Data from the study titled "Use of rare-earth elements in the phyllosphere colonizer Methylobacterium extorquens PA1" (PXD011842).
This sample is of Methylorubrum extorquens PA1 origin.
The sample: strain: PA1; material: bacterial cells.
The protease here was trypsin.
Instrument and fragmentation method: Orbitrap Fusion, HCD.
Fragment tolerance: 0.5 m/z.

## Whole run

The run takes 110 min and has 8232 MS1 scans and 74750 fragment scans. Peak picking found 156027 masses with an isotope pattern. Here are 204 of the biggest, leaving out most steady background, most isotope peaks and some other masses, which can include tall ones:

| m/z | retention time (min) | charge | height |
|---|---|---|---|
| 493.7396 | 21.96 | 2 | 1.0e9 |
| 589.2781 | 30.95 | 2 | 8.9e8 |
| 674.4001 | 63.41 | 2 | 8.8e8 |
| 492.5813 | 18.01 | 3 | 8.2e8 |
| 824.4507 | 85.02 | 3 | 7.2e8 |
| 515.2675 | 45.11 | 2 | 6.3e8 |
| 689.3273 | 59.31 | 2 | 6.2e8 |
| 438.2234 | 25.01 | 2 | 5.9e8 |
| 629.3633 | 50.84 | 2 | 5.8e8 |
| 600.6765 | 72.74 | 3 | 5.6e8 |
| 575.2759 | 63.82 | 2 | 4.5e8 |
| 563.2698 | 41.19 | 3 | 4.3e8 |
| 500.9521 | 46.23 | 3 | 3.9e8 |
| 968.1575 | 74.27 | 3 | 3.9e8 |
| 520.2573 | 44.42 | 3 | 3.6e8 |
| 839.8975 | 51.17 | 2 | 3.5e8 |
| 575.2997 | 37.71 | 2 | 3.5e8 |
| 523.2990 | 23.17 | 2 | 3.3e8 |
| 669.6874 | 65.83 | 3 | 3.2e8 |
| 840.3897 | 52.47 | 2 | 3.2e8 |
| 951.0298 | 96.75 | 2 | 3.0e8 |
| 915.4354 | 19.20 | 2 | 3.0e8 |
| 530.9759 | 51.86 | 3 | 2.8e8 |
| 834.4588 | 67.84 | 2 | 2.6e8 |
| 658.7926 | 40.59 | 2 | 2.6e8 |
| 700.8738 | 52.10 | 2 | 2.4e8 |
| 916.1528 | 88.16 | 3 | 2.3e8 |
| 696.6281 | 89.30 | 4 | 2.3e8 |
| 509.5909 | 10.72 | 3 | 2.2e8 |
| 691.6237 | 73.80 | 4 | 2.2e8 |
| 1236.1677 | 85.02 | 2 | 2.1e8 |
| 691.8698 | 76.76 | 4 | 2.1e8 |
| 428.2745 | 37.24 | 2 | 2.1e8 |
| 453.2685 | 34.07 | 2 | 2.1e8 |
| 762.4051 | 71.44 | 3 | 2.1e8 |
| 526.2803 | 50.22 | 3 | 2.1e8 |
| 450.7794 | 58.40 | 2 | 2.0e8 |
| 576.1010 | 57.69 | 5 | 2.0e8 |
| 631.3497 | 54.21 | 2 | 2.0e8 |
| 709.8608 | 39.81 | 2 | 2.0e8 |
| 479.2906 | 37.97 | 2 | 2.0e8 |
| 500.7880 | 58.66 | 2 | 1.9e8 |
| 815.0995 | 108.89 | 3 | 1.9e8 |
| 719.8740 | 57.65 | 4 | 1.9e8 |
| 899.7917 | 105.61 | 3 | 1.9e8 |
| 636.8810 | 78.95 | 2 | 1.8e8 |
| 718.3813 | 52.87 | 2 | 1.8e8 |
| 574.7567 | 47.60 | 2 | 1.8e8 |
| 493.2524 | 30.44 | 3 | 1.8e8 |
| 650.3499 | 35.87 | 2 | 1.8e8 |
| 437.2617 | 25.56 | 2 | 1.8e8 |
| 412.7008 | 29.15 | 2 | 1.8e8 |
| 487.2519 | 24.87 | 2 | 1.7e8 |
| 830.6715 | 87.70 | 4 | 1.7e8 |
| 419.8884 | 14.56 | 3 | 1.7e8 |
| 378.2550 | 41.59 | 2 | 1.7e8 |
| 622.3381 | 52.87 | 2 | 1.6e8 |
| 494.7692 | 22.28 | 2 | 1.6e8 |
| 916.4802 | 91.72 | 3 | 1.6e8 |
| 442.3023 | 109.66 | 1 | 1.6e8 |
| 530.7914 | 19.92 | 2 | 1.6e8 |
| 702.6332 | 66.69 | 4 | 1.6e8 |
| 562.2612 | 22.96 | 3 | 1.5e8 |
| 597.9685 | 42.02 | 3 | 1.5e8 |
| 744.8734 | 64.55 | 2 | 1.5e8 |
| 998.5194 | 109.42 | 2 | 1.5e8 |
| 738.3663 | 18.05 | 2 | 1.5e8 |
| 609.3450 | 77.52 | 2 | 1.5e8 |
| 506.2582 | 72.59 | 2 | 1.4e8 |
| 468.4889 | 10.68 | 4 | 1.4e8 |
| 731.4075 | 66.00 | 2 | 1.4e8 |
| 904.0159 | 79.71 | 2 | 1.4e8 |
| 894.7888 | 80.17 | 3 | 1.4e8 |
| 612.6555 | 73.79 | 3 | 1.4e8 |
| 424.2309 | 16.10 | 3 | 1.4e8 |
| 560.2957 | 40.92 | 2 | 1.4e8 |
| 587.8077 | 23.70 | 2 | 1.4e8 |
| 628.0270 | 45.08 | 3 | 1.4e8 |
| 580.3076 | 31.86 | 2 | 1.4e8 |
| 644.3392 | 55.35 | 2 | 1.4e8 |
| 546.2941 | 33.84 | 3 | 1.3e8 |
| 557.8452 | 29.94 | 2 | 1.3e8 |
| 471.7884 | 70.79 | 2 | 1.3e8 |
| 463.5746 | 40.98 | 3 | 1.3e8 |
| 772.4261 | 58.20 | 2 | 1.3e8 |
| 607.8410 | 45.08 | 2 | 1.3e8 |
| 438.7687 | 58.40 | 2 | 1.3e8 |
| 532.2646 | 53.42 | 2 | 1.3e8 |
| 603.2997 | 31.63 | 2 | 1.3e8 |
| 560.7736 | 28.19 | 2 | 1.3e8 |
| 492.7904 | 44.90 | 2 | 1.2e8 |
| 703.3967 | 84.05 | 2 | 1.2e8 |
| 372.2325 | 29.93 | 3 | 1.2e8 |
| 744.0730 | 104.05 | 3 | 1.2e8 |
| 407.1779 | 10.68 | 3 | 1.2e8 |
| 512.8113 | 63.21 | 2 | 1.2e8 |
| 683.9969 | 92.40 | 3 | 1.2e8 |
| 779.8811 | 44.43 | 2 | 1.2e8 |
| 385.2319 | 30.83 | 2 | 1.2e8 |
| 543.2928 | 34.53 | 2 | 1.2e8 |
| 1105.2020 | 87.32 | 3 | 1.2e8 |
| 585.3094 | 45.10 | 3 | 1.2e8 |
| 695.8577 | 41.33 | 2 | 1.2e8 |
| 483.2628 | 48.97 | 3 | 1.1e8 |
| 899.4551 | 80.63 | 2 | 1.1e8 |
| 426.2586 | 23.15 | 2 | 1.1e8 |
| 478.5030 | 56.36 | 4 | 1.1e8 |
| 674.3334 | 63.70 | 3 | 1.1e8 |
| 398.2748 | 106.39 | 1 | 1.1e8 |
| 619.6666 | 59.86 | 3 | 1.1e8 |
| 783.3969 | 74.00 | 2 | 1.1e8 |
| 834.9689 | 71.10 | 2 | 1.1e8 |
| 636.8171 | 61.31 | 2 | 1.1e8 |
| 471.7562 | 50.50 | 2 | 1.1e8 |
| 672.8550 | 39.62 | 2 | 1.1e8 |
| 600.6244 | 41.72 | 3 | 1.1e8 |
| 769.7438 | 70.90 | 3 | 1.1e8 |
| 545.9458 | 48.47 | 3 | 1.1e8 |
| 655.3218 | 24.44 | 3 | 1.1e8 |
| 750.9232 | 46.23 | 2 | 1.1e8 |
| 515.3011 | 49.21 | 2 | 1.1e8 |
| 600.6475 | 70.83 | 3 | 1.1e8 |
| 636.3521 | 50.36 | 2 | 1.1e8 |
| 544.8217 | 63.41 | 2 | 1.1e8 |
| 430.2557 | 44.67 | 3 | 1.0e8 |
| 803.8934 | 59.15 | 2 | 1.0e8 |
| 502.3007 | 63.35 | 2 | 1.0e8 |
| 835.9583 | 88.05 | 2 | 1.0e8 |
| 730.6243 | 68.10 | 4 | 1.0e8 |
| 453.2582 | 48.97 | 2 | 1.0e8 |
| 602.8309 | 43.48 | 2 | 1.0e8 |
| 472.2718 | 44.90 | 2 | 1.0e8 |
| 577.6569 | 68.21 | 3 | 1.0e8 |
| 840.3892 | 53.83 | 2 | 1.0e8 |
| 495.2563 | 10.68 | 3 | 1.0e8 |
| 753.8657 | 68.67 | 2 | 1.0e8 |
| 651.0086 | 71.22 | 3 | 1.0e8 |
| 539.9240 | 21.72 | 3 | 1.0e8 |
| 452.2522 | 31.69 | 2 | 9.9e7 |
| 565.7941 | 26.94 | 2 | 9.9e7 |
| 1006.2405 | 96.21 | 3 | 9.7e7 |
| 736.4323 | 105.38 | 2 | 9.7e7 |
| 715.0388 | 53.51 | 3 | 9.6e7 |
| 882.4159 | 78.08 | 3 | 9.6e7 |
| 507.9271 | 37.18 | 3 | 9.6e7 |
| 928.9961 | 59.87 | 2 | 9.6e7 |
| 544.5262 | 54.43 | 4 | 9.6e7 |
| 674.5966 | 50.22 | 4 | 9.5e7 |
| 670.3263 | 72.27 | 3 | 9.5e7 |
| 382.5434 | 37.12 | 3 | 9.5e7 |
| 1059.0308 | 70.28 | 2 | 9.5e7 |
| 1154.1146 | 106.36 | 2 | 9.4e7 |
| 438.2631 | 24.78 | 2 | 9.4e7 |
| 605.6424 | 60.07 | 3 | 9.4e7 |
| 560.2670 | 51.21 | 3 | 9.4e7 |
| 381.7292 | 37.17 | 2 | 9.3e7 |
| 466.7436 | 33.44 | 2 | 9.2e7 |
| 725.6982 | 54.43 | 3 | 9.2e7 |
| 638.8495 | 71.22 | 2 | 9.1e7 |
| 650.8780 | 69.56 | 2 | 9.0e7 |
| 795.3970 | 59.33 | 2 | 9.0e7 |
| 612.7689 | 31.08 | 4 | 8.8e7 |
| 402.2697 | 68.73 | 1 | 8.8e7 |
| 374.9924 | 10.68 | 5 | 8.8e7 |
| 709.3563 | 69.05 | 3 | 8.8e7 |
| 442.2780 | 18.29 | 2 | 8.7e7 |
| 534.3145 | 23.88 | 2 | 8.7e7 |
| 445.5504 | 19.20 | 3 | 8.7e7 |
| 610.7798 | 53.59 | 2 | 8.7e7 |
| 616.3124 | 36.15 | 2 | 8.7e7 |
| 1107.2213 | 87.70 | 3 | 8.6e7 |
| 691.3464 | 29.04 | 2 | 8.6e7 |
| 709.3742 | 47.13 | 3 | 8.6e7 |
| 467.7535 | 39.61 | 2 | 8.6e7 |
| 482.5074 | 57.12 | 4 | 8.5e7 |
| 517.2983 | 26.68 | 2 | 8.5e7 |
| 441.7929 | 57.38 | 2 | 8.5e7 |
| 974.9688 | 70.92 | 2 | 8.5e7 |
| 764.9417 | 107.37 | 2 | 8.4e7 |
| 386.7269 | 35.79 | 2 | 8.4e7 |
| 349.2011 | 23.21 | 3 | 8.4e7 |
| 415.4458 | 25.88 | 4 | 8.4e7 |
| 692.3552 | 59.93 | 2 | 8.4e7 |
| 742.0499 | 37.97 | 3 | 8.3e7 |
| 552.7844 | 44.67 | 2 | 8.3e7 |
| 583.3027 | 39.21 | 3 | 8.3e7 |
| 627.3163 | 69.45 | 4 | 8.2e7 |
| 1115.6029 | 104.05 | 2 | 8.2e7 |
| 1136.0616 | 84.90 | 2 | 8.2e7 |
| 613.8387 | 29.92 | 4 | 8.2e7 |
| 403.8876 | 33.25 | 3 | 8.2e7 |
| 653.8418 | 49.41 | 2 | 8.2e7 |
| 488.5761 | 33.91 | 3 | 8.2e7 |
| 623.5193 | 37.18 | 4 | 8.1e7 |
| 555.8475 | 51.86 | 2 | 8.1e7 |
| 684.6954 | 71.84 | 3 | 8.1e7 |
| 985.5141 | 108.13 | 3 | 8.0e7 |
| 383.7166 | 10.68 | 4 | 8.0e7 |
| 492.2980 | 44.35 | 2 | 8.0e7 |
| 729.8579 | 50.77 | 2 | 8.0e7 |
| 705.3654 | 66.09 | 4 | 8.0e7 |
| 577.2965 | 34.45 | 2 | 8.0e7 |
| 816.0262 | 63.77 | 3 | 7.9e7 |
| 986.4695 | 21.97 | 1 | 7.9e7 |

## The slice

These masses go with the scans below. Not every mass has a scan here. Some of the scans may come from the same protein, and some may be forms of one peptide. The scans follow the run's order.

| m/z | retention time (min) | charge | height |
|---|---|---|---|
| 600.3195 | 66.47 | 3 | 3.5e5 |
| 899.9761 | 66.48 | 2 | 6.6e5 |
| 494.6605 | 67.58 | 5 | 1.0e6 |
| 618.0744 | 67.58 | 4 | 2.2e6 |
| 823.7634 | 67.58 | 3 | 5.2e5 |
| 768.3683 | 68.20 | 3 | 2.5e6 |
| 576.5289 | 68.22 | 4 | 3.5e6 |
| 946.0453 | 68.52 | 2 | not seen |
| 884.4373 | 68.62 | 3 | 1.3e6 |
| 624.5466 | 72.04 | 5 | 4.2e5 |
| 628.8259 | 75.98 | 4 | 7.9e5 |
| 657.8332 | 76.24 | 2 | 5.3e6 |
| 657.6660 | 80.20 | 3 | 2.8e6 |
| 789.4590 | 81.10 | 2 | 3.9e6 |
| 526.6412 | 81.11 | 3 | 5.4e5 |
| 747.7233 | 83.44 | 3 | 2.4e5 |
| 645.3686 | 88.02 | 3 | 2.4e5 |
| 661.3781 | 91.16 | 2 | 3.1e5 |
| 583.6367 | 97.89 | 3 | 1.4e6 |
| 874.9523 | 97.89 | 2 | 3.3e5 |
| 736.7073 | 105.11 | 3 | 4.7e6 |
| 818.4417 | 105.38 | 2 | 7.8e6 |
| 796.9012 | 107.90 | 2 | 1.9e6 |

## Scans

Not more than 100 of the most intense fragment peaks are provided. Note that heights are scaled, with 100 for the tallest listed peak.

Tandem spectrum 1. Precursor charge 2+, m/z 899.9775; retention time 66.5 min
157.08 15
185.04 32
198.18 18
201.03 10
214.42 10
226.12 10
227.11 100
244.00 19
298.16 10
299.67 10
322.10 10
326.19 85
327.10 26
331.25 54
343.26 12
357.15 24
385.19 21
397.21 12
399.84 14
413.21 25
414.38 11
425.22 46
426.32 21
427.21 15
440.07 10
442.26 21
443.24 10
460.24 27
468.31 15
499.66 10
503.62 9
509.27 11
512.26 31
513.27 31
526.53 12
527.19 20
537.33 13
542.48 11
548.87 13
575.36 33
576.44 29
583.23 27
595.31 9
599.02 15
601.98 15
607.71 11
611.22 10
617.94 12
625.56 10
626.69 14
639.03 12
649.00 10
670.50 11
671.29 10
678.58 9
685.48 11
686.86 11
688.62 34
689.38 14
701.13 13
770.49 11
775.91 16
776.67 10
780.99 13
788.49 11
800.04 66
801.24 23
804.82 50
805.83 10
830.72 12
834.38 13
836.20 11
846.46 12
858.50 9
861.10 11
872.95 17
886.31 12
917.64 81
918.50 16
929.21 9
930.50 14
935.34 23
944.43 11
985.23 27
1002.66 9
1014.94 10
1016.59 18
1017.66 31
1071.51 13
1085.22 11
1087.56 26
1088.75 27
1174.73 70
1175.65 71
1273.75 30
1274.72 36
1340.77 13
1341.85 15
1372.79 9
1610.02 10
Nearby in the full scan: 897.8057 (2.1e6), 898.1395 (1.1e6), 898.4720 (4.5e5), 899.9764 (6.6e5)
Best candidate: ISPEVVSAVTQIDEPSK
ID confidence: fairly confident
Other contenders: n/a
Protein: Lon protease (lon, A0AAX3WQH4, Methylorubrum extorquens)
Fragment assignments: y8 at 917.64, y11 at 1174.73, y15++ at 800.04, y3 at 331.25, y6 at 688.62, y5 at 575.36, y12 at 1273.75, y4 at 460.24, y10 at 1087.56, y9 at 1016.59, y8 M+1 at 918.50, b5 at 526.53, b6 at 625.56, b3 at 298.16, b2 at 201.03, y13 at 1372.79

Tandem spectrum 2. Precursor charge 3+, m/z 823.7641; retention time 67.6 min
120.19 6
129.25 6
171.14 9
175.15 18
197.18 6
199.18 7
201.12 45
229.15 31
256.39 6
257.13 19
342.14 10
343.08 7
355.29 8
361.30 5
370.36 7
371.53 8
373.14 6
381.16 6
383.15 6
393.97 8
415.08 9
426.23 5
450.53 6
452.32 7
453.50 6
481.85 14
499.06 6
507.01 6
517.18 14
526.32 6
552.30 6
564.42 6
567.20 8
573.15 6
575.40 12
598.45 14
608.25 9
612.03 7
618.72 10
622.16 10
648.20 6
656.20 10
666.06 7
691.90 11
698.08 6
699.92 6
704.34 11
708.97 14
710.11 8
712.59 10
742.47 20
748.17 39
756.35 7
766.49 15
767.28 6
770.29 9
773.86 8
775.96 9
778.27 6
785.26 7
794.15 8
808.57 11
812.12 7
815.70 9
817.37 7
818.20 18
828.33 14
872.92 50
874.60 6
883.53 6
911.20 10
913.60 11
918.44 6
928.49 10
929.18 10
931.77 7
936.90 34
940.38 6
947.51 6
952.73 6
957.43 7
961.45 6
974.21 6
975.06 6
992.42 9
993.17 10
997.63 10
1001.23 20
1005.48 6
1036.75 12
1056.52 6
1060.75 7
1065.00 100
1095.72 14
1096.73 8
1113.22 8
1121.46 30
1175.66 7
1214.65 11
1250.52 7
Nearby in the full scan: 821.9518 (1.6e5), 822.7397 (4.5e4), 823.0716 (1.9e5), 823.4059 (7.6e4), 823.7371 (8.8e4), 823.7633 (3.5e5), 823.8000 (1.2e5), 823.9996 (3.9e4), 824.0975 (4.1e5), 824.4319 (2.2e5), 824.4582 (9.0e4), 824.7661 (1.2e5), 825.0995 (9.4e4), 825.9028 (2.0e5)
Best candidate: DLLGAQQVLDSDHFGLDKVKDR
ID confidence: confident
Other contenders: n/a
Protein: Lon protease (lon, A0AAX3WQH4, Methylorubrum extorquens)
Fragment assignments: y19++ at 1065.00, y15++ at 872.92, a2 at 201.12, y20+++ at 748.17, y16++ at 936.90, b2 at 229.15, y20++ at 1121.46, y6-H2O at 742.47, y1 at 175.15, y13++ at 766.49, y12++ at 708.97, b6 at 598.45, y10 at 1214.65, b3 at 342.14, b14++ at 770.29, b5-H2O at 452.32, imm F at 120.19

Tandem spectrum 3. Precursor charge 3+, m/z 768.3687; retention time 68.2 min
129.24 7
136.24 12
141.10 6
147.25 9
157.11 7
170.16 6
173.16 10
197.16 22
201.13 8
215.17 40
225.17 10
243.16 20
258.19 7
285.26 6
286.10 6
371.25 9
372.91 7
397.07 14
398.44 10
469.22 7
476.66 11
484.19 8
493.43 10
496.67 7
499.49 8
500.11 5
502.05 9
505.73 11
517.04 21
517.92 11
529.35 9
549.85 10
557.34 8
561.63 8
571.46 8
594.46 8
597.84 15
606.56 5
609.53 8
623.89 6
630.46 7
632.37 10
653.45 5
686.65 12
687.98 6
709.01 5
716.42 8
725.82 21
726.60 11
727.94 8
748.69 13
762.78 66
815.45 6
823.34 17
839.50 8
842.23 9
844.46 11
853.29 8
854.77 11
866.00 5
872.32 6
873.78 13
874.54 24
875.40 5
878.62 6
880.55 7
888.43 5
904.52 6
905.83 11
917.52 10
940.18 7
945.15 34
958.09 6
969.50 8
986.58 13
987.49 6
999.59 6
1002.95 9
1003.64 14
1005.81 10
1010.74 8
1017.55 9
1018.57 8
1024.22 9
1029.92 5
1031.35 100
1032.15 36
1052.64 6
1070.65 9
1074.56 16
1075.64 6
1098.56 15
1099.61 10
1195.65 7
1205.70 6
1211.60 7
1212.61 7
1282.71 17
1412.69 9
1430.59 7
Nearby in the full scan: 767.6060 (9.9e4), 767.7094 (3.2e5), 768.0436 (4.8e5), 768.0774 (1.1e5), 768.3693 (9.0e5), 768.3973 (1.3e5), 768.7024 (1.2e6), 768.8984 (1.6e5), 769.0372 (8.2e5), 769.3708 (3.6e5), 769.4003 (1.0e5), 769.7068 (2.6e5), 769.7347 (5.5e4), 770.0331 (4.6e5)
Best candidate: ELGDEDGRDELAELEDKIEK
ID confidence: confident
Other contenders: n/a
Protein: Lon protease (lon, A0AAX3WQH4, Methylorubrum extorquens)
Fragment assignments: y18++ at 1031.35, a2 at 215.17, y16++ at 945.15, y7 at 874.54, b2 at 243.16, y14++ at 823.34, y9 at 1074.56, y8 at 1003.64, y8-NH3 at 986.58, y5 at 632.37, b2-H2O at 225.17, b10-H2O++ at 549.85, y17++ at 1002.95, y1 at 147.25, y3-H2O at 371.25, y12++ or b7 at 716.42, b9-H2O at 969.50, y10++ at 594.46, y2-H2O at 258.19, b11-H2O at 1211.60, y15++ at 880.55, b17++ at 958.09, b8 at 872.32, y9 M+1 at 1075.64, y7 M+1 at 875.40

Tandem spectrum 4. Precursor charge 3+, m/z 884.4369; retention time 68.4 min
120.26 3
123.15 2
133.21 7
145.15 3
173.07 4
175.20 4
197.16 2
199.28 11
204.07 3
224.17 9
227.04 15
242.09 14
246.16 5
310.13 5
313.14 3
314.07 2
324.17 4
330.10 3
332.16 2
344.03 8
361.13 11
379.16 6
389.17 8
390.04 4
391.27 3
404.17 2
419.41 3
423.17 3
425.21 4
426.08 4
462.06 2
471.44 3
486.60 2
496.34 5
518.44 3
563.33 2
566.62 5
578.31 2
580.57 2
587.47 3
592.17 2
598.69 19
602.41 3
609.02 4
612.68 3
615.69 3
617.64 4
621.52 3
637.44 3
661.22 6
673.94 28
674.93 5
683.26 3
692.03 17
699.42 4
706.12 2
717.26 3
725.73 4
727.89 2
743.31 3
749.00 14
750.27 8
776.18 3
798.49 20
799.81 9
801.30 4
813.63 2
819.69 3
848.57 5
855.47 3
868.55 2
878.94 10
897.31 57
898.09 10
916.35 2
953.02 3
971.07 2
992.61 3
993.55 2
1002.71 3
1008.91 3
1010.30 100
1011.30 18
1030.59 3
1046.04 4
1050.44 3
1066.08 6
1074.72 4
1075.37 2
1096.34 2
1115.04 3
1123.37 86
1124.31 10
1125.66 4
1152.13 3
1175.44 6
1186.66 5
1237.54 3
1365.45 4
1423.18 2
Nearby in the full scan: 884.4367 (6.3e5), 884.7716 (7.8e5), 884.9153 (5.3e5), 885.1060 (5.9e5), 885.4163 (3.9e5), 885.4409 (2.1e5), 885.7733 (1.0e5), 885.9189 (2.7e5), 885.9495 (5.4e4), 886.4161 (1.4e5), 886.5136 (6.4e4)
Best candidate: ATSFPEPEPVTLPNPVAEERDEAR
ID confidence: fairly confident
Other contenders: n/a
Protein: Uncharacterized protein (TK0001_2424, A0A2N9ANV8, Methylorubrum extorquens)
Fragment assignments: y18++ at 1010.30, y20++ at 1123.37, y16++ at 897.31, y18+++ at 673.94, y21+++ or y14++ at 798.49, y16+++ at 598.69, y12++ at 692.03, b3-H2O at 242.09, b4-H2O at 389.17, y2 at 246.16, y15++ at 848.57, b2 at 173.07, y1 at 175.20, a2 at 145.15

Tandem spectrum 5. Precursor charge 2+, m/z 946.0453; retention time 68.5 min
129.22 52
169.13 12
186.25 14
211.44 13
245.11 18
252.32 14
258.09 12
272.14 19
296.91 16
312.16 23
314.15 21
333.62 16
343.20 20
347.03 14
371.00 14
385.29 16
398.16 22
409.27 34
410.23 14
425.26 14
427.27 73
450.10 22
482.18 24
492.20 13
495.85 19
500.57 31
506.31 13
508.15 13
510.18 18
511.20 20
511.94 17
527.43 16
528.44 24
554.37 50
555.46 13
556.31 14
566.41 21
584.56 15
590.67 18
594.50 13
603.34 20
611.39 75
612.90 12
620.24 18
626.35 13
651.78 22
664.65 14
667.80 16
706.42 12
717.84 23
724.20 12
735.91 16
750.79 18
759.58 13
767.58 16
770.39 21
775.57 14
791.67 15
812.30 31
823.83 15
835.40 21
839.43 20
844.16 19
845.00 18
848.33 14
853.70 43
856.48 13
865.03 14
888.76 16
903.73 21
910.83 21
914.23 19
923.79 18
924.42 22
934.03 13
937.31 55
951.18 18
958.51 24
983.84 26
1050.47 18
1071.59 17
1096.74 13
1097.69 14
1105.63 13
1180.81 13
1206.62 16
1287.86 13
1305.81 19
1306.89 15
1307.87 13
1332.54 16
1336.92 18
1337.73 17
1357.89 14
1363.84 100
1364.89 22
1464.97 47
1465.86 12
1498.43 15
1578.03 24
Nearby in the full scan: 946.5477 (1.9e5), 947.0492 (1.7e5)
Best candidate: ANKLTGPILC[Carbamidomethyl]LVGPPGVGK
ID confidence: confident
Other contenders: n/a
Protein: Lon protease (lon, A0AAX3WQH4, Methylorubrum extorquens)
Fragment assignments: y14 at 1363.84, y7 at 611.39, b4 at 427.27, precursor-H2O++ at 937.31, y1-H2O at 129.22, y6 at 554.37, y15 at 1464.97, y17++ at 853.70, b4-H2O at 409.27, b5 at 528.44, y16 at 1578.03, y14 M+1 at 1364.89, y18++ at 910.83, b3 at 314.15, a8 at 767.58, b2 or y2-H2O at 186.25, y11 at 1096.74, y6 M+1 at 555.46, b2-NH3 at 169.13, y15 M+1 at 1465.86

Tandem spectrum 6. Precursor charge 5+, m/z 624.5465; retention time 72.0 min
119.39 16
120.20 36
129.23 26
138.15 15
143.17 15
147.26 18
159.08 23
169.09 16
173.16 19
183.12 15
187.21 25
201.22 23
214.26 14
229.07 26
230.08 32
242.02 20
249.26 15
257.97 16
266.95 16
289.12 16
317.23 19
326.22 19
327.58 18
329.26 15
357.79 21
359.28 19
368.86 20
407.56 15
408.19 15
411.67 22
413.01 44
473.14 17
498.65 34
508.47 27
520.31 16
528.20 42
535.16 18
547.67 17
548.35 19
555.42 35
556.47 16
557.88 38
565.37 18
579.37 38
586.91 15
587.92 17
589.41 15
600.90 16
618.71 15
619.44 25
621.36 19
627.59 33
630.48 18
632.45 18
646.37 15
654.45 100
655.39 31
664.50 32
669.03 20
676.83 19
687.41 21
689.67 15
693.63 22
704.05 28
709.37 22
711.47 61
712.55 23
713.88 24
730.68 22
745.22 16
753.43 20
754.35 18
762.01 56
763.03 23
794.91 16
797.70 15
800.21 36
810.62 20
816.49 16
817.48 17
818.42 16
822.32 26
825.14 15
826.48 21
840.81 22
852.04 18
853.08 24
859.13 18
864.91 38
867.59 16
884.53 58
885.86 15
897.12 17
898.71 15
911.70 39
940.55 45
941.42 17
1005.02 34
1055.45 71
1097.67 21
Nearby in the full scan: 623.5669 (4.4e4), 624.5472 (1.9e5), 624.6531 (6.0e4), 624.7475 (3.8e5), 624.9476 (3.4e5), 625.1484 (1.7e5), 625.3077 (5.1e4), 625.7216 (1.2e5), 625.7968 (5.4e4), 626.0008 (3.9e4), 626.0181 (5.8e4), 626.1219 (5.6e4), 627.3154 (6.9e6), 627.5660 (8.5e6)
Best candidate: KISPEVVSAVTQIDEPSKLADTVGSHLAVK
ID confidence: confident
Other contenders: n/a
Protein: Lon protease (lon, A0AAX3WQH4, Methylorubrum extorquens)
Fragment assignments: y6 or b6 at 654.45, y20++ at 1055.45, y7 at 711.47, y15++ at 762.01, y18++ at 940.55, y9 at 911.70, b5 at 555.42, y19++ at 1005.02, y18+++ at 627.59, y7 M+1 at 712.55, y16++ at 826.48, y11 at 1097.67, b7 at 753.43, y8 at 810.62, y3 at 317.23, y1 at 147.26, b3 at 329.26

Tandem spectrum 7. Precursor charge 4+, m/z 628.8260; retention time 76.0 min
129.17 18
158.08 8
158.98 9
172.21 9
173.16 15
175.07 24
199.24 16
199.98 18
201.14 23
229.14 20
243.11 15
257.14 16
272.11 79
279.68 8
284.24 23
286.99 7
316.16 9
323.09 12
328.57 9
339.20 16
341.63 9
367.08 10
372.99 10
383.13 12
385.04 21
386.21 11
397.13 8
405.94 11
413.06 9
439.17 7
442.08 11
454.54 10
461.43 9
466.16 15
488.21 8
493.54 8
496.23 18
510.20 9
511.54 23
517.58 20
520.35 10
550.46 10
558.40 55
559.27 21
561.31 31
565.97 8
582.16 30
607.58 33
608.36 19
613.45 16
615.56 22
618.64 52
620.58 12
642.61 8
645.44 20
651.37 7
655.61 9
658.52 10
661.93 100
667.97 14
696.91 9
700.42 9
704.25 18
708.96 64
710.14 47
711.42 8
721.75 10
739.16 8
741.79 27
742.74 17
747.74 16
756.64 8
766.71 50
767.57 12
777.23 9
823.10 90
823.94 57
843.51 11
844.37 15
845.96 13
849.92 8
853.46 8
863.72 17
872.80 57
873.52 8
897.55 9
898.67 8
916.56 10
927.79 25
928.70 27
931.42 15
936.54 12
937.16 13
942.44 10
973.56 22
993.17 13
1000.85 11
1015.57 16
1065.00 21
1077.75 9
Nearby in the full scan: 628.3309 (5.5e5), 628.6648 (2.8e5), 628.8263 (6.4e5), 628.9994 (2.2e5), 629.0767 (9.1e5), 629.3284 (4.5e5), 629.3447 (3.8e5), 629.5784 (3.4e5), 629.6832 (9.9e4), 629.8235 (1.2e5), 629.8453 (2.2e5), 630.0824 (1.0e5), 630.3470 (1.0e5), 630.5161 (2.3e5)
Compared with scan 2, the neutral mass is about 43.00 Da heavier. Shared peaks include that scan's y1, y12++, y13++, y15++ and y16++. Moved by the same mass: scan 2's b2 to 272.11, b3 to 385.04.
Best candidate: [Carbamyl]-DLLGAQQVLDSDHFGLDKVKDR
ID confidence: leaning
Other contenders: n/a
Protein: Lon protease (lon, A0AAX3WQH4, Methylorubrum extorquens), if the peptide is right
Fragment assignments: y14++ at 823.10, b2 at 272.11, y12++ at 708.96, y15++ at 872.80, y13++ at 766.71, y1 at 175.07, b3 at 385.04, y5 at 645.44, y16++ at 936.54, b4 at 442.08, b1 at 158.98, y9 at 1077.75, y1-NH3 at 158.08, y7 at 873.52

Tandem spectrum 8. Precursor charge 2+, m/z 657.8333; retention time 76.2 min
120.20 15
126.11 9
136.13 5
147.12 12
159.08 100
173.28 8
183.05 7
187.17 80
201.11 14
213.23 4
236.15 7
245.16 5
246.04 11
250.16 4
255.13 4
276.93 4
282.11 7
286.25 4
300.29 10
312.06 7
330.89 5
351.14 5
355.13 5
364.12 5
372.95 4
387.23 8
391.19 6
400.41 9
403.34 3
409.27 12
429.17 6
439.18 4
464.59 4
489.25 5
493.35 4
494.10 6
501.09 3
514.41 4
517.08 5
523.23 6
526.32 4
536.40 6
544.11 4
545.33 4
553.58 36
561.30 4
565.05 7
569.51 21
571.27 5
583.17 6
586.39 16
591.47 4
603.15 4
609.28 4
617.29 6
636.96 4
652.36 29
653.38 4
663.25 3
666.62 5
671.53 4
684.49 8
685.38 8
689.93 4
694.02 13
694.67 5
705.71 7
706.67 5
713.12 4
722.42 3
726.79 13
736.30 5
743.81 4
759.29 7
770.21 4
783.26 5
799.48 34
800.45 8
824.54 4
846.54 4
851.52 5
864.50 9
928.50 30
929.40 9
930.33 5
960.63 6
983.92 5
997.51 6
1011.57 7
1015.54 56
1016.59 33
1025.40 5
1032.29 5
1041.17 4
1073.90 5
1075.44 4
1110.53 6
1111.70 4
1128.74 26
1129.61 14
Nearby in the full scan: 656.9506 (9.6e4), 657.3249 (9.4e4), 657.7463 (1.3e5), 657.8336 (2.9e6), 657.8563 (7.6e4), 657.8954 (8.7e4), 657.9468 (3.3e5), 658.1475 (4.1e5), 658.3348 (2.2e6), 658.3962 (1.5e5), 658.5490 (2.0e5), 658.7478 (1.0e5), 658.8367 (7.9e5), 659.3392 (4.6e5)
Best candidate: SVISEFENYVK
ID confidence: confident
Other contenders: n/a
Protein: Lon protease (lon, A0AAX3WQH4, Methylorubrum extorquens)
Fragment assignments: a2 at 159.08, b2 at 187.17, y8 at 1015.54, y6 at 799.48, y8 M+1 at 1016.59, y7 at 928.50, y5 at 652.36, y9 at 1128.74, imm F at 120.20, y9 M+1 at 1129.61, y1 at 147.12, y3 at 409.27, y2 at 246.04, b3 at 300.29, y7 M+1 at 929.40, y6++ at 400.41, y6 M+1 at 800.45, b4 at 387.23, y8-H2O at 997.51, imm Y at 136.13, y5 M+1 at 653.38

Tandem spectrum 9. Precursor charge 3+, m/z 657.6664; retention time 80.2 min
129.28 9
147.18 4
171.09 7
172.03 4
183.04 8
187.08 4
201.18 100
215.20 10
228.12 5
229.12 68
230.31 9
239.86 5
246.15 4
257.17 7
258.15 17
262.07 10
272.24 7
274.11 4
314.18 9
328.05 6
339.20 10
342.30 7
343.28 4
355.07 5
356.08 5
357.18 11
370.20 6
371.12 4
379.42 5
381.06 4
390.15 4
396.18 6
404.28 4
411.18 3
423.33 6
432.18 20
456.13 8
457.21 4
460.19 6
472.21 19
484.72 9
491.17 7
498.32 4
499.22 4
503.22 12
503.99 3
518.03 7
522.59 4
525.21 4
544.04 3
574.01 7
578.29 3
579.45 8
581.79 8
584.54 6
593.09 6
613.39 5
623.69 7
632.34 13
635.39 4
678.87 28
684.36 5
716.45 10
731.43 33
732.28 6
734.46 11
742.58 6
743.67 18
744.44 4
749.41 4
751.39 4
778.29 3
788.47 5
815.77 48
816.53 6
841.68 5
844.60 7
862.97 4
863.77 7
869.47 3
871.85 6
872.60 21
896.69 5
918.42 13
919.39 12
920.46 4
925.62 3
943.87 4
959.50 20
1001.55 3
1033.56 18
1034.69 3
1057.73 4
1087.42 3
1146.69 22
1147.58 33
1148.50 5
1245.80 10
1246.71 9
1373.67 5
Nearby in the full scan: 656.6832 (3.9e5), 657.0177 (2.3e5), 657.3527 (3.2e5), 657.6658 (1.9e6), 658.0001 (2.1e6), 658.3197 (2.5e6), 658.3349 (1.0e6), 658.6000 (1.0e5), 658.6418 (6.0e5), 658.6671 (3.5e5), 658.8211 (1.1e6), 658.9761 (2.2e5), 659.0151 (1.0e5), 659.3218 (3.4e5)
Compared with scan 2, the neutral mass is about 498.29 Da lighter. The peaks in common include that scan's b2 and b3. Moved by the same mass, divided by the ion's charge: that scan's y10 to 716.45 (y6 here), y19++ to 815.77 (y15++ here), y20+++ to 581.79 (y16+++ here).
Best candidate: DLLGAQQVLDSDHFGLDK
ID confidence: confident
Other contenders: n/a
Protein: Lon protease (lon, A0AAX3WQH4, Methylorubrum extorquens)
Fragment assignments: a2 at 201.18, b2 at 229.12, y15++ at 815.77, y10 at 1146.69, y4 at 432.18, y9 at 1033.56, y8 at 918.42, y3-H2O at 357.18, y6 at 716.45, y2 at 262.07, y11 at 1245.80, a3 at 314.18, y1-H2O at 129.28, y11 M+1 at 1246.71, y16+++ at 581.79, y5 at 579.45, y10++ at 574.01, b3 at 342.30, y12 at 1373.67, y13++ at 751.39, y1 at 147.18, y9 M+1 at 1034.69

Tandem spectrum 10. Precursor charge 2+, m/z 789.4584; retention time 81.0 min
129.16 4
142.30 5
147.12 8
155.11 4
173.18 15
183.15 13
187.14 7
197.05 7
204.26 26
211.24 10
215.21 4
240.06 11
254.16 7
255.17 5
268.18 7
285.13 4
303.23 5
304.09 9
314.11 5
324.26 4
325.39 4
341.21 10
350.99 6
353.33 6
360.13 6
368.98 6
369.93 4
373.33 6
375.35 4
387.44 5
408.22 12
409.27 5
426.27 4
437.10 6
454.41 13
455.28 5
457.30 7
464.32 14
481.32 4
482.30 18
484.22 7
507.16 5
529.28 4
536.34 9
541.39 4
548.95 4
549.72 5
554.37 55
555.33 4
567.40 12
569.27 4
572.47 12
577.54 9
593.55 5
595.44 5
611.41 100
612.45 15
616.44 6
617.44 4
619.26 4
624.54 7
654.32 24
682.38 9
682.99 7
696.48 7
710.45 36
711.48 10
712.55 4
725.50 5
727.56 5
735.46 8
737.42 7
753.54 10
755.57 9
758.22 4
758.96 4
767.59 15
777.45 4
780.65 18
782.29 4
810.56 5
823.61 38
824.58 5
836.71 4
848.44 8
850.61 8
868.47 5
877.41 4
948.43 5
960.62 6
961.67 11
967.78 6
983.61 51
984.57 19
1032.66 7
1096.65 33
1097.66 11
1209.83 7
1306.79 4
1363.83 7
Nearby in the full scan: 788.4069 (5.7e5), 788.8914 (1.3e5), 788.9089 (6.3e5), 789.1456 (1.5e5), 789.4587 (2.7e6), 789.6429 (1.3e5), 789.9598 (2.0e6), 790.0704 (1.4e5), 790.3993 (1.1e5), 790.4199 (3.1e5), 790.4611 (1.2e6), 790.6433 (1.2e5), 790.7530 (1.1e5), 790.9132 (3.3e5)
Relative to scan 5, this peptide measures about 313.17 Da lighter. Shared peaks include that scan's y6, y7, y11 and y14. Shifted by that mass: scan 5's b5 to 215.21 (b2 here).
Best candidate: LTGPILC[Carbamidomethyl]LVGPPGVGK
ID confidence: confident
Other contenders: n/a
Protein: Lon protease (lon, A0AAX3WQH4, Methylorubrum extorquens)
Fragment assignments: y7 at 611.41, y6 at 554.37, y10 at 983.61, y9 at 823.61, y8 at 710.45, y11 at 1096.65, y2 at 204.26, y10 M+1 at 984.57, b5 at 482.30, precursor-H2O++ at 780.65, y7 M+1 at 612.45, b5-H2O at 464.32, a5 at 454.41, a6 at 567.40, y11 M+1 at 1097.66, y8 M+1 at 711.48, a4 at 341.21, b6-H2O at 577.54, y14++ at 682.38, b7 at 755.57, y6-H2O at 536.34, b8-H2O at 850.61, y1 at 147.12, y12 at 1209.83, y5 at 457.30, b7-H2O at 737.42, b3-H2O at 254.16, y14 at 1363.83, y4 at 360.13, y9 M+1 at 824.58, b6 at 595.44, y3 at 303.23, b8 at 868.47, b2 at 215.21, y1-H2O at 129.16, y13 at 1306.79, y6 M+1 at 555.33, y11++ at 548.95

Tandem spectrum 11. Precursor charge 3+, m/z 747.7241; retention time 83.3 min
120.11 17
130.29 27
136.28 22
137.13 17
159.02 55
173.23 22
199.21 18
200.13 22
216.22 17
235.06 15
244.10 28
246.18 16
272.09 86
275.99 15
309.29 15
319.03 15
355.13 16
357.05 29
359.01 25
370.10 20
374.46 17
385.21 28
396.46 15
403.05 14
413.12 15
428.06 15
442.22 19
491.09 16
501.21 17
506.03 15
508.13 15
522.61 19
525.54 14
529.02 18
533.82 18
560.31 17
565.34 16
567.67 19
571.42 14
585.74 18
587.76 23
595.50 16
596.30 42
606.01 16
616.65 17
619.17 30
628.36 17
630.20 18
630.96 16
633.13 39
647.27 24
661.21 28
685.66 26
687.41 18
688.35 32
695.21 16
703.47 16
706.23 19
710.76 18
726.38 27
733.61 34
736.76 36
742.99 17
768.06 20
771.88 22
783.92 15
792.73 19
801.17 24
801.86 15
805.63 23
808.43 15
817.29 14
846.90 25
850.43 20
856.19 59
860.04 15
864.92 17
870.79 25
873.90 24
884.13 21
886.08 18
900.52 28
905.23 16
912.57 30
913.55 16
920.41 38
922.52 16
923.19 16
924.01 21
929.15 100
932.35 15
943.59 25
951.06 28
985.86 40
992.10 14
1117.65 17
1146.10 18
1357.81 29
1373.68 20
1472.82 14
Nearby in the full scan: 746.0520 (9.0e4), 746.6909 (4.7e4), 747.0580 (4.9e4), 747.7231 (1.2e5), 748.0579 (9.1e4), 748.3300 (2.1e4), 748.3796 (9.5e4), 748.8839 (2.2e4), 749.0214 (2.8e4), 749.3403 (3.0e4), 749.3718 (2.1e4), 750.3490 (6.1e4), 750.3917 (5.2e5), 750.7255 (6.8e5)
Best candidate: [Carbamyl]-DLLGAQQVLDSDHFGLDKVK
ID confidence: fairly confident
Other contenders: n/a
Protein: Lon protease (lon, A0AAX3WQH4, Methylorubrum extorquens)
Fragment assignments: y17++ at 929.15, b2 at 272.09, b1 at 159.02, y18++ at 985.86, y13++ at 736.76, a2 at 244.10, y16++ at 900.52, b3 at 385.21, y8 at 943.59, y14++ at 801.17, b8-H2O at 850.43, y12 at 1373.68, b4 at 442.22, y12++ at 687.41, imm F at 120.11, y15++ at 864.92, y2 at 246.18, y13 at 1472.82

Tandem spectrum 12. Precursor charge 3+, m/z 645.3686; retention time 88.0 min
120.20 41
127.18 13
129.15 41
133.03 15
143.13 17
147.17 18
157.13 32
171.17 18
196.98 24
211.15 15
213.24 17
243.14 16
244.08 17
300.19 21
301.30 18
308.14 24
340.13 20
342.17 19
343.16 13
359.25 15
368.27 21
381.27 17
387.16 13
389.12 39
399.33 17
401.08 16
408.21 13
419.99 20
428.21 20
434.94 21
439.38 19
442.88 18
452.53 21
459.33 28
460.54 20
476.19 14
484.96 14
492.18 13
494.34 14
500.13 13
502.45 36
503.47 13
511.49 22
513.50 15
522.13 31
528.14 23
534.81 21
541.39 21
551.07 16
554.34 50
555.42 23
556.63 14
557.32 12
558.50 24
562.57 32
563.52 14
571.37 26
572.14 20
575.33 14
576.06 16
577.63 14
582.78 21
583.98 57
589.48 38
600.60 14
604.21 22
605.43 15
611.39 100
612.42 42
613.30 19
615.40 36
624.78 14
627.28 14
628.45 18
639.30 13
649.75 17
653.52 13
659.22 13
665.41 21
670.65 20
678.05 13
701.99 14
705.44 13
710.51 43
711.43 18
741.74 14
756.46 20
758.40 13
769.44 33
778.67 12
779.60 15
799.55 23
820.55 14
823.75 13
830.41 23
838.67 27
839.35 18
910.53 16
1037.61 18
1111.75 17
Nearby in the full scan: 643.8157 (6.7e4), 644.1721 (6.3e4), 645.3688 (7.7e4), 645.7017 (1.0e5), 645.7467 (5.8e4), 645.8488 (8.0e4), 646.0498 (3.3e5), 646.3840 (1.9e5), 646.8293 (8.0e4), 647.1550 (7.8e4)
Against scan 5, this peptide measures about 43.01 Da heavier. Recurring here: that scan's y6, y7 and y18++. Moved by the same mass: scan 5's b5 to 571.37.
Best candidate: [Carbamyl]-ANKLTGPILC[Carbamidomethyl]LVGPPGVGK
ID confidence: leaning
Other contenders: ANK[Carbamyl]LTGPILC[Carbamidomethyl]LVGPPGVGK, doubtful
Positional isomers that this scan does not fully resolve.
Protein: Lon protease (lon, A0AAX3WQH4, Methylorubrum extorquens), if the peptide is right
Fragment assignments for the first candidate: y7 at 611.39, y6 at 554.34, y8 at 710.51, y7 M+1 at 612.42, y1-H2O at 129.15, b5 at 571.37, y6 M+1 at 555.42, b8++ at 419.99, y1 at 147.17, y8 M+1 at 711.43, b6 at 628.45, y18++ at 910.53, b2-H2O at 211.15, b8-H2O at 820.55

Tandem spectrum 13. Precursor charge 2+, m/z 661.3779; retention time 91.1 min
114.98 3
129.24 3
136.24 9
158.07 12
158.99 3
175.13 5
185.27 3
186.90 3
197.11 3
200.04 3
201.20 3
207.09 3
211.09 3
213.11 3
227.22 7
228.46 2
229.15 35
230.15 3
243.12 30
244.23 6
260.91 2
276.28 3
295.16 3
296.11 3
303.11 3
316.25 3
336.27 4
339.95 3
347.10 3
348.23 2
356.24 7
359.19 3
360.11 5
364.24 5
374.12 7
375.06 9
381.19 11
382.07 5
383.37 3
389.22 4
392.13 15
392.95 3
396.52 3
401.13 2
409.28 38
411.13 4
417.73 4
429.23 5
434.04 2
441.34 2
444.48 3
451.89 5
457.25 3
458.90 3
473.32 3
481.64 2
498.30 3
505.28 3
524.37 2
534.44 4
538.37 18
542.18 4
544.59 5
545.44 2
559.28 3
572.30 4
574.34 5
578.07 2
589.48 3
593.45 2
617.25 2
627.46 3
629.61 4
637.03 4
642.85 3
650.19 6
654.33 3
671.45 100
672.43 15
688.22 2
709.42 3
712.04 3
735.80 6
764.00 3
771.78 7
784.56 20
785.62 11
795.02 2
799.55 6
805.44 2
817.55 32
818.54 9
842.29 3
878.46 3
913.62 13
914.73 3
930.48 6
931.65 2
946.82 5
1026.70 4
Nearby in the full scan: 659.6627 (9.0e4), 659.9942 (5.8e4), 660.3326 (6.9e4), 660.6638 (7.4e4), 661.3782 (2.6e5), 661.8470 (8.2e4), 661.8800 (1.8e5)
Best candidate: [Gln->pyro-Glu]-QAILEIPTVAQR
ID confidence: confident
Other contenders: n/a
Protein: Lon protease (lon, A0AAX3WQH4, Methylorubrum extorquens)
Fragment assignments: y6 at 671.45, b4 at 409.28, y7 at 784.56, b5 at 538.37, y6 M+1 at 672.43, y8 at 913.62, y1-NH3 at 158.07, a4 at 381.19, y7 M+1 at 785.62, y3-H2O at 356.24, y5 at 574.34, y1 at 175.13, y9 at 1026.70, y4 at 473.32, y8 M+1 at 914.73

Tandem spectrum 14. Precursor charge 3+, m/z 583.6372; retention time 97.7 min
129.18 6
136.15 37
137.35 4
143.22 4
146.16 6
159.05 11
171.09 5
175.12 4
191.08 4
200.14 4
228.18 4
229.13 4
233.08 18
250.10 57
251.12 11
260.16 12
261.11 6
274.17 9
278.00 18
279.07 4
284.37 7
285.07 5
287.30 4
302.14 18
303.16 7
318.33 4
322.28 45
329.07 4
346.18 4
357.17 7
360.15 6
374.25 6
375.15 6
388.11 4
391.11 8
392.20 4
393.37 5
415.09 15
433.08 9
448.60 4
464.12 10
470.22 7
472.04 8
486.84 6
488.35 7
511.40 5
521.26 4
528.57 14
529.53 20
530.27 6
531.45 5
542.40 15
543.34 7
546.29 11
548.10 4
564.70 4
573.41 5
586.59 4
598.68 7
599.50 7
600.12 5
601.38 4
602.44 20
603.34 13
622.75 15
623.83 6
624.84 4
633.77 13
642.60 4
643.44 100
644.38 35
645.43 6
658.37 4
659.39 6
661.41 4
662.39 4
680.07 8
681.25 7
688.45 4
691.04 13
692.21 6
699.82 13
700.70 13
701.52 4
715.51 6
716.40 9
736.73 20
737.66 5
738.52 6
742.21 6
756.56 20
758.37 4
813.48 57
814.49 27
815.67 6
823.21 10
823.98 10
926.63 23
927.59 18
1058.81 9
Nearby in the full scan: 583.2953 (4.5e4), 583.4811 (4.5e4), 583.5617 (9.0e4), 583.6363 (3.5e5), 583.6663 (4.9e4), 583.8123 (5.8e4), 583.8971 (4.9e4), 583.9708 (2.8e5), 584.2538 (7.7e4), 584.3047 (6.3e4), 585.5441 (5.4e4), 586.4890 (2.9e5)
Best candidate: NYLDWMLGIPWGKR
ID confidence: confident
Other contenders: n/a
Protein: Lon protease (lon, A0AAX3WQH4, Methylorubrum extorquens)
Fragment assignments: y5 at 643.44, y7 at 813.48, a2 at 250.10, y5++ at 322.28, imm Y at 136.15, y5 M+1 at 644.38, y7 M+1 at 814.49, y8 at 926.63, y12++ at 736.73, y6 at 756.56, b10++ at 602.44, y9++ at 529.53, y10++ at 622.75, b2-H2O at 260.16, imm W at 159.05, y4 at 546.29, y8++ at 464.12, b3 at 391.11, y11++ at 680.07, b3-NH3 at 374.25, y6-H2O at 738.52, y1 at 175.12

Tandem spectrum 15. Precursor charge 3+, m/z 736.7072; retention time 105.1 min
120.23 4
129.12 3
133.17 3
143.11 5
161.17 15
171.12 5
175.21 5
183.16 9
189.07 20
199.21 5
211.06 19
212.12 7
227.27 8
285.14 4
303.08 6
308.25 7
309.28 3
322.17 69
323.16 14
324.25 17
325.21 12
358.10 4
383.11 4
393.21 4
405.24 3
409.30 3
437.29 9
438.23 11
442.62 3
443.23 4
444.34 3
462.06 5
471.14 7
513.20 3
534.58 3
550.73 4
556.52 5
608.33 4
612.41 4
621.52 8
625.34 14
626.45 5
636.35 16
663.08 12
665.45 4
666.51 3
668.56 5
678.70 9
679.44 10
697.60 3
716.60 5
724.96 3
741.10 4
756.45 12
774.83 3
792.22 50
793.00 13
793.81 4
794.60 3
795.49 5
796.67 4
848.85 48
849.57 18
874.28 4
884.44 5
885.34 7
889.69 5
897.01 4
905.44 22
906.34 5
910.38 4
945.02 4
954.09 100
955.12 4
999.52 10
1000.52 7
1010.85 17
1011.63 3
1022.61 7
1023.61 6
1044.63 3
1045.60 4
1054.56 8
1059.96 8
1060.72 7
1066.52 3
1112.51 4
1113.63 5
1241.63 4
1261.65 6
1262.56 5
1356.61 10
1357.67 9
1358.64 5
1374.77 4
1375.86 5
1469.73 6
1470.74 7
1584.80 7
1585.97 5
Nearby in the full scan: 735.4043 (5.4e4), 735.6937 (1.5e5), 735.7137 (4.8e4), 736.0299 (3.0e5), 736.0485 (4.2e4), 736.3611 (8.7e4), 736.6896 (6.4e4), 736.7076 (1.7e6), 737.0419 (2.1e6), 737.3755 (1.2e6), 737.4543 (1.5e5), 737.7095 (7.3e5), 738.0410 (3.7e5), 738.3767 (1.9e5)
Best candidate: TSNPLILLDEIDKMGMDFR
ID confidence: confident
Other contenders: n/a
Protein: Lon protease (lon, A0AAX3WQH4, Methylorubrum extorquens)
Fragment assignments: y2 at 322.17, y13++ at 792.22, y14++ at 848.85, y15++ at 905.44, b2 at 189.07, y17++ at 1010.85, y16+++ at 636.35, a2 at 161.17, y5 at 625.34, b12++ at 663.08, y6 at 756.45, y8 at 999.52, y11 at 1356.61, y11++ at 678.70, y11 M+1 at 1357.67, y3 at 437.29, y10++ at 621.52, y8 M+1 at 1000.52, y12 M+1 at 1470.74, y12 at 1469.73, y7 at 884.44, y1 at 175.21, b2-H2O at 171.12, y9 at 1112.51, y10 at 1241.63, imm F at 120.23, b3-H2O at 285.14

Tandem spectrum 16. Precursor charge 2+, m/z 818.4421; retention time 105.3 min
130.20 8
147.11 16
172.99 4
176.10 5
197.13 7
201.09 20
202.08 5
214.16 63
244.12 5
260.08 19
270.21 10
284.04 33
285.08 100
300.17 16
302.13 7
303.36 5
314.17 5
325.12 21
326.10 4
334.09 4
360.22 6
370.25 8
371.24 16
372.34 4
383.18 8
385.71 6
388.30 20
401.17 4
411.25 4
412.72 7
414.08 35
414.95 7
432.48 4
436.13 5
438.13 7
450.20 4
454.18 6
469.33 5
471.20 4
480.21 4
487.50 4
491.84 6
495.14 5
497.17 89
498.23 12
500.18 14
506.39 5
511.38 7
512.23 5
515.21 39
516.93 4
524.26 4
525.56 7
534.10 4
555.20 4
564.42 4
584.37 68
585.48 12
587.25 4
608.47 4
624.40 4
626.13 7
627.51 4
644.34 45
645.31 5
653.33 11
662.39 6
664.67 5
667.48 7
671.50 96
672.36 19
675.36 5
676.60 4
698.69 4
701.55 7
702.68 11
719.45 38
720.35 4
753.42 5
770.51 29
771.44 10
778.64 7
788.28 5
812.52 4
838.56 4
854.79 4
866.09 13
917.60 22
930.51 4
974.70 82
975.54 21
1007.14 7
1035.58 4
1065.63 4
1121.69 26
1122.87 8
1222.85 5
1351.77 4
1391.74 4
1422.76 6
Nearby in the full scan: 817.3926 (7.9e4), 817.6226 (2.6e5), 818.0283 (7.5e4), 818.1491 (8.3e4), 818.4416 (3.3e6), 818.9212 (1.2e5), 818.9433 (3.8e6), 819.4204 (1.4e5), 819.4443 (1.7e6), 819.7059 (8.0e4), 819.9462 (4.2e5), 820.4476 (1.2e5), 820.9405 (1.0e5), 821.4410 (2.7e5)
Best candidate: ATGREFVRMSLGGVR
ID confidence: leaning
Other contenders: n/a
Protein: Lon protease (lon, A0AAX3WQH4, Methylorubrum extorquens), if the peptide is right
Fragment assignments: b5-H2O at 497.17, y9 at 974.70, b6-H2O at 644.34, b5 at 515.21, y7 at 719.45, y10 at 1121.69, b8 at 917.60, y9 M+1 at 975.54, y4 at 388.30, y4-NH3 at 371.24, b12++ at 653.33, y4-H2O at 370.25, y10 M+1 at 1122.87, b6 at 662.39, y7++ at 360.22, y3-NH3 at 314.17, y7 M+1 at 720.35, y4-NH3 M+1 at 372.34

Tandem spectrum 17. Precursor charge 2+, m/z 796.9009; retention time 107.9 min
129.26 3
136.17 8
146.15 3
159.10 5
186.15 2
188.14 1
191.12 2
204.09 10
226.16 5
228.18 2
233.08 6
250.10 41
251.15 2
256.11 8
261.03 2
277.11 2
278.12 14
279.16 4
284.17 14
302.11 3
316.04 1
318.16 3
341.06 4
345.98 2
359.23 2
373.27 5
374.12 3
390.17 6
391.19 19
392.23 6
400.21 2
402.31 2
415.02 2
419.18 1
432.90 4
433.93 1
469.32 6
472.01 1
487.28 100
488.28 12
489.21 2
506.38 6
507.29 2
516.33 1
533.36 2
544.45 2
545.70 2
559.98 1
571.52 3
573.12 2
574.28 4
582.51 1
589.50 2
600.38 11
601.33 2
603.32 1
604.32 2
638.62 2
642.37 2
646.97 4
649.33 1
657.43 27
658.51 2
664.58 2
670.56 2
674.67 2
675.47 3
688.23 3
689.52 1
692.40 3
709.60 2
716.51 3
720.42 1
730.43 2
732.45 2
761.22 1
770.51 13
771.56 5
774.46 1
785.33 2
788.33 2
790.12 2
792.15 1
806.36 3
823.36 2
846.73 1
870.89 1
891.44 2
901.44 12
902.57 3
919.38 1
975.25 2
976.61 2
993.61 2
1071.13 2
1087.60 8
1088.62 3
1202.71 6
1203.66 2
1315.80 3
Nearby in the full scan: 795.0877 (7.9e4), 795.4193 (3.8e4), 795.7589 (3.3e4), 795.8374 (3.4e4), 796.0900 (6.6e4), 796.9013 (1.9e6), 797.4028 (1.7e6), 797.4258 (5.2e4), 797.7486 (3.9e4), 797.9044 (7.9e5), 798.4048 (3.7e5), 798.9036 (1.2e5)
Compared with scan 14, the neutral mass is about 156.10 Da lighter. The peaks in common include that scan's b3. Moved by the same mass: scan 14's y4 to 390.17 (y3 here), y5 to 487.28 (y4 here), y6 to 600.38 (y5 here), y7 to 657.43 (y6 here), y8 to 770.51 (y7 here).
Best candidate: NYLDWMLGIPWGK
ID confidence: confident
Other contenders: n/a
Protein: Lon protease (lon, A0AAX3WQH4, Methylorubrum extorquens)
Fragment assignments: y4 at 487.28, a2 at 250.10, y6 at 657.43, b3 at 391.19, b2 at 278.12, y7 at 770.51, y8 at 901.44, y5 at 600.38, y2 at 204.09, imm Y at 136.17, y9 at 1087.60, y4-H2O at 469.32, y10 at 1202.71, b4 at 506.38, b3 M+1 at 392.23, y3 at 390.17, imm W at 159.10, y7 M+1 at 771.56, y11 at 1315.80, y8 M+1 at 902.57, b5 at 692.40, b6-NH3 at 806.36, y9++ at 544.45, y2-H2O at 186.15, b6 at 823.36, y6 M+1 at 658.51, y5 M+1 at 601.33, b4 M+1 at 507.29

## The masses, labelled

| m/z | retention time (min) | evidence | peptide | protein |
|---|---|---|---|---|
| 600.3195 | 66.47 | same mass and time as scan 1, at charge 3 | ISPEVVSAVTQIDEPSK | lon |
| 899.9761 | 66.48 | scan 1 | ISPEVVSAVTQIDEPSK | lon |
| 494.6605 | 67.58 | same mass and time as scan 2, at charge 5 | DLLGAQQVLDSDHFGLDKVKDR | lon |
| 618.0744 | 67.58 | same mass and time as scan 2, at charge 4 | DLLGAQQVLDSDHFGLDKVKDR | lon |
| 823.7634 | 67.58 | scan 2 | DLLGAQQVLDSDHFGLDKVKDR | lon |
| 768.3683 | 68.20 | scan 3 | ELGDEDGRDELAELEDKIEK | lon |
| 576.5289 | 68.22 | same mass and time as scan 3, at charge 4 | ELGDEDGRDELAELEDKIEK | lon |
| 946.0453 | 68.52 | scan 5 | ANKLTGPILC[Carbamidomethyl]LVGPPGVGK | lon |
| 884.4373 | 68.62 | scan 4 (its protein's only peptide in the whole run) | ATSFPEPEPVTLPNPVAEERDEAR | Uncharacterized protein (A0A2N9ANV8) (rests on one peptide) |
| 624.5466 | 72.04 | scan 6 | KISPEVVSAVTQIDEPSKLADTVGSHLAVK | lon |
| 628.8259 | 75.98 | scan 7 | [Carbamyl]-DLLGAQQVLDSDHFGLDKVKDR (uncertain) | lon, if the peptide is right |
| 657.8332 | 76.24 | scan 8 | SVISEFENYVK | lon |
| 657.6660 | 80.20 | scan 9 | DLLGAQQVLDSDHFGLDK | lon |
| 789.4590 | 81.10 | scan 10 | LTGPILC[Carbamidomethyl]LVGPPGVGK | lon |
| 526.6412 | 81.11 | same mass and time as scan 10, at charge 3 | LTGPILC[Carbamidomethyl]LVGPPGVGK | lon |
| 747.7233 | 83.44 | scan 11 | [Carbamyl]-DLLGAQQVLDSDHFGLDKVK | lon |
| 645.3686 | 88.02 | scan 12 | [Carbamyl]-ANKLTGPILC[Carbamidomethyl]LVGPPGVGK (uncertain) | lon, if the peptide is right |
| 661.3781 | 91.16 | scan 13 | [Gln->pyro-Glu]-QAILEIPTVAQR | lon |
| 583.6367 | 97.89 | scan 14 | NYLDWMLGIPWGKR | lon |
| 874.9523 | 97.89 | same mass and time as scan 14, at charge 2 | NYLDWMLGIPWGKR | lon |
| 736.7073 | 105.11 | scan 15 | TSNPLILLDEIDKMGMDFR | lon |
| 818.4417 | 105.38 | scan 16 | ATGREFVRMSLGGVR (uncertain) | lon, if the peptide is right |
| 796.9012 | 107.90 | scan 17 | NYLDWMLGIPWGK | lon |

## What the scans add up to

- Scans 1, 2, 3, 5, 6, 8, 9, 10, 11, 13, 14, 15 and 17: 13 peptides of Lon protease (lon, A0AAX3WQH4, Methylorubrum extorquens). These scans cover residues 140-150, 154-183, 188-199, 247-266, 299-312, 318-339, 350-368 and 421-439 of its 806 residues. Scans 7, 12 and 16 may belong here too.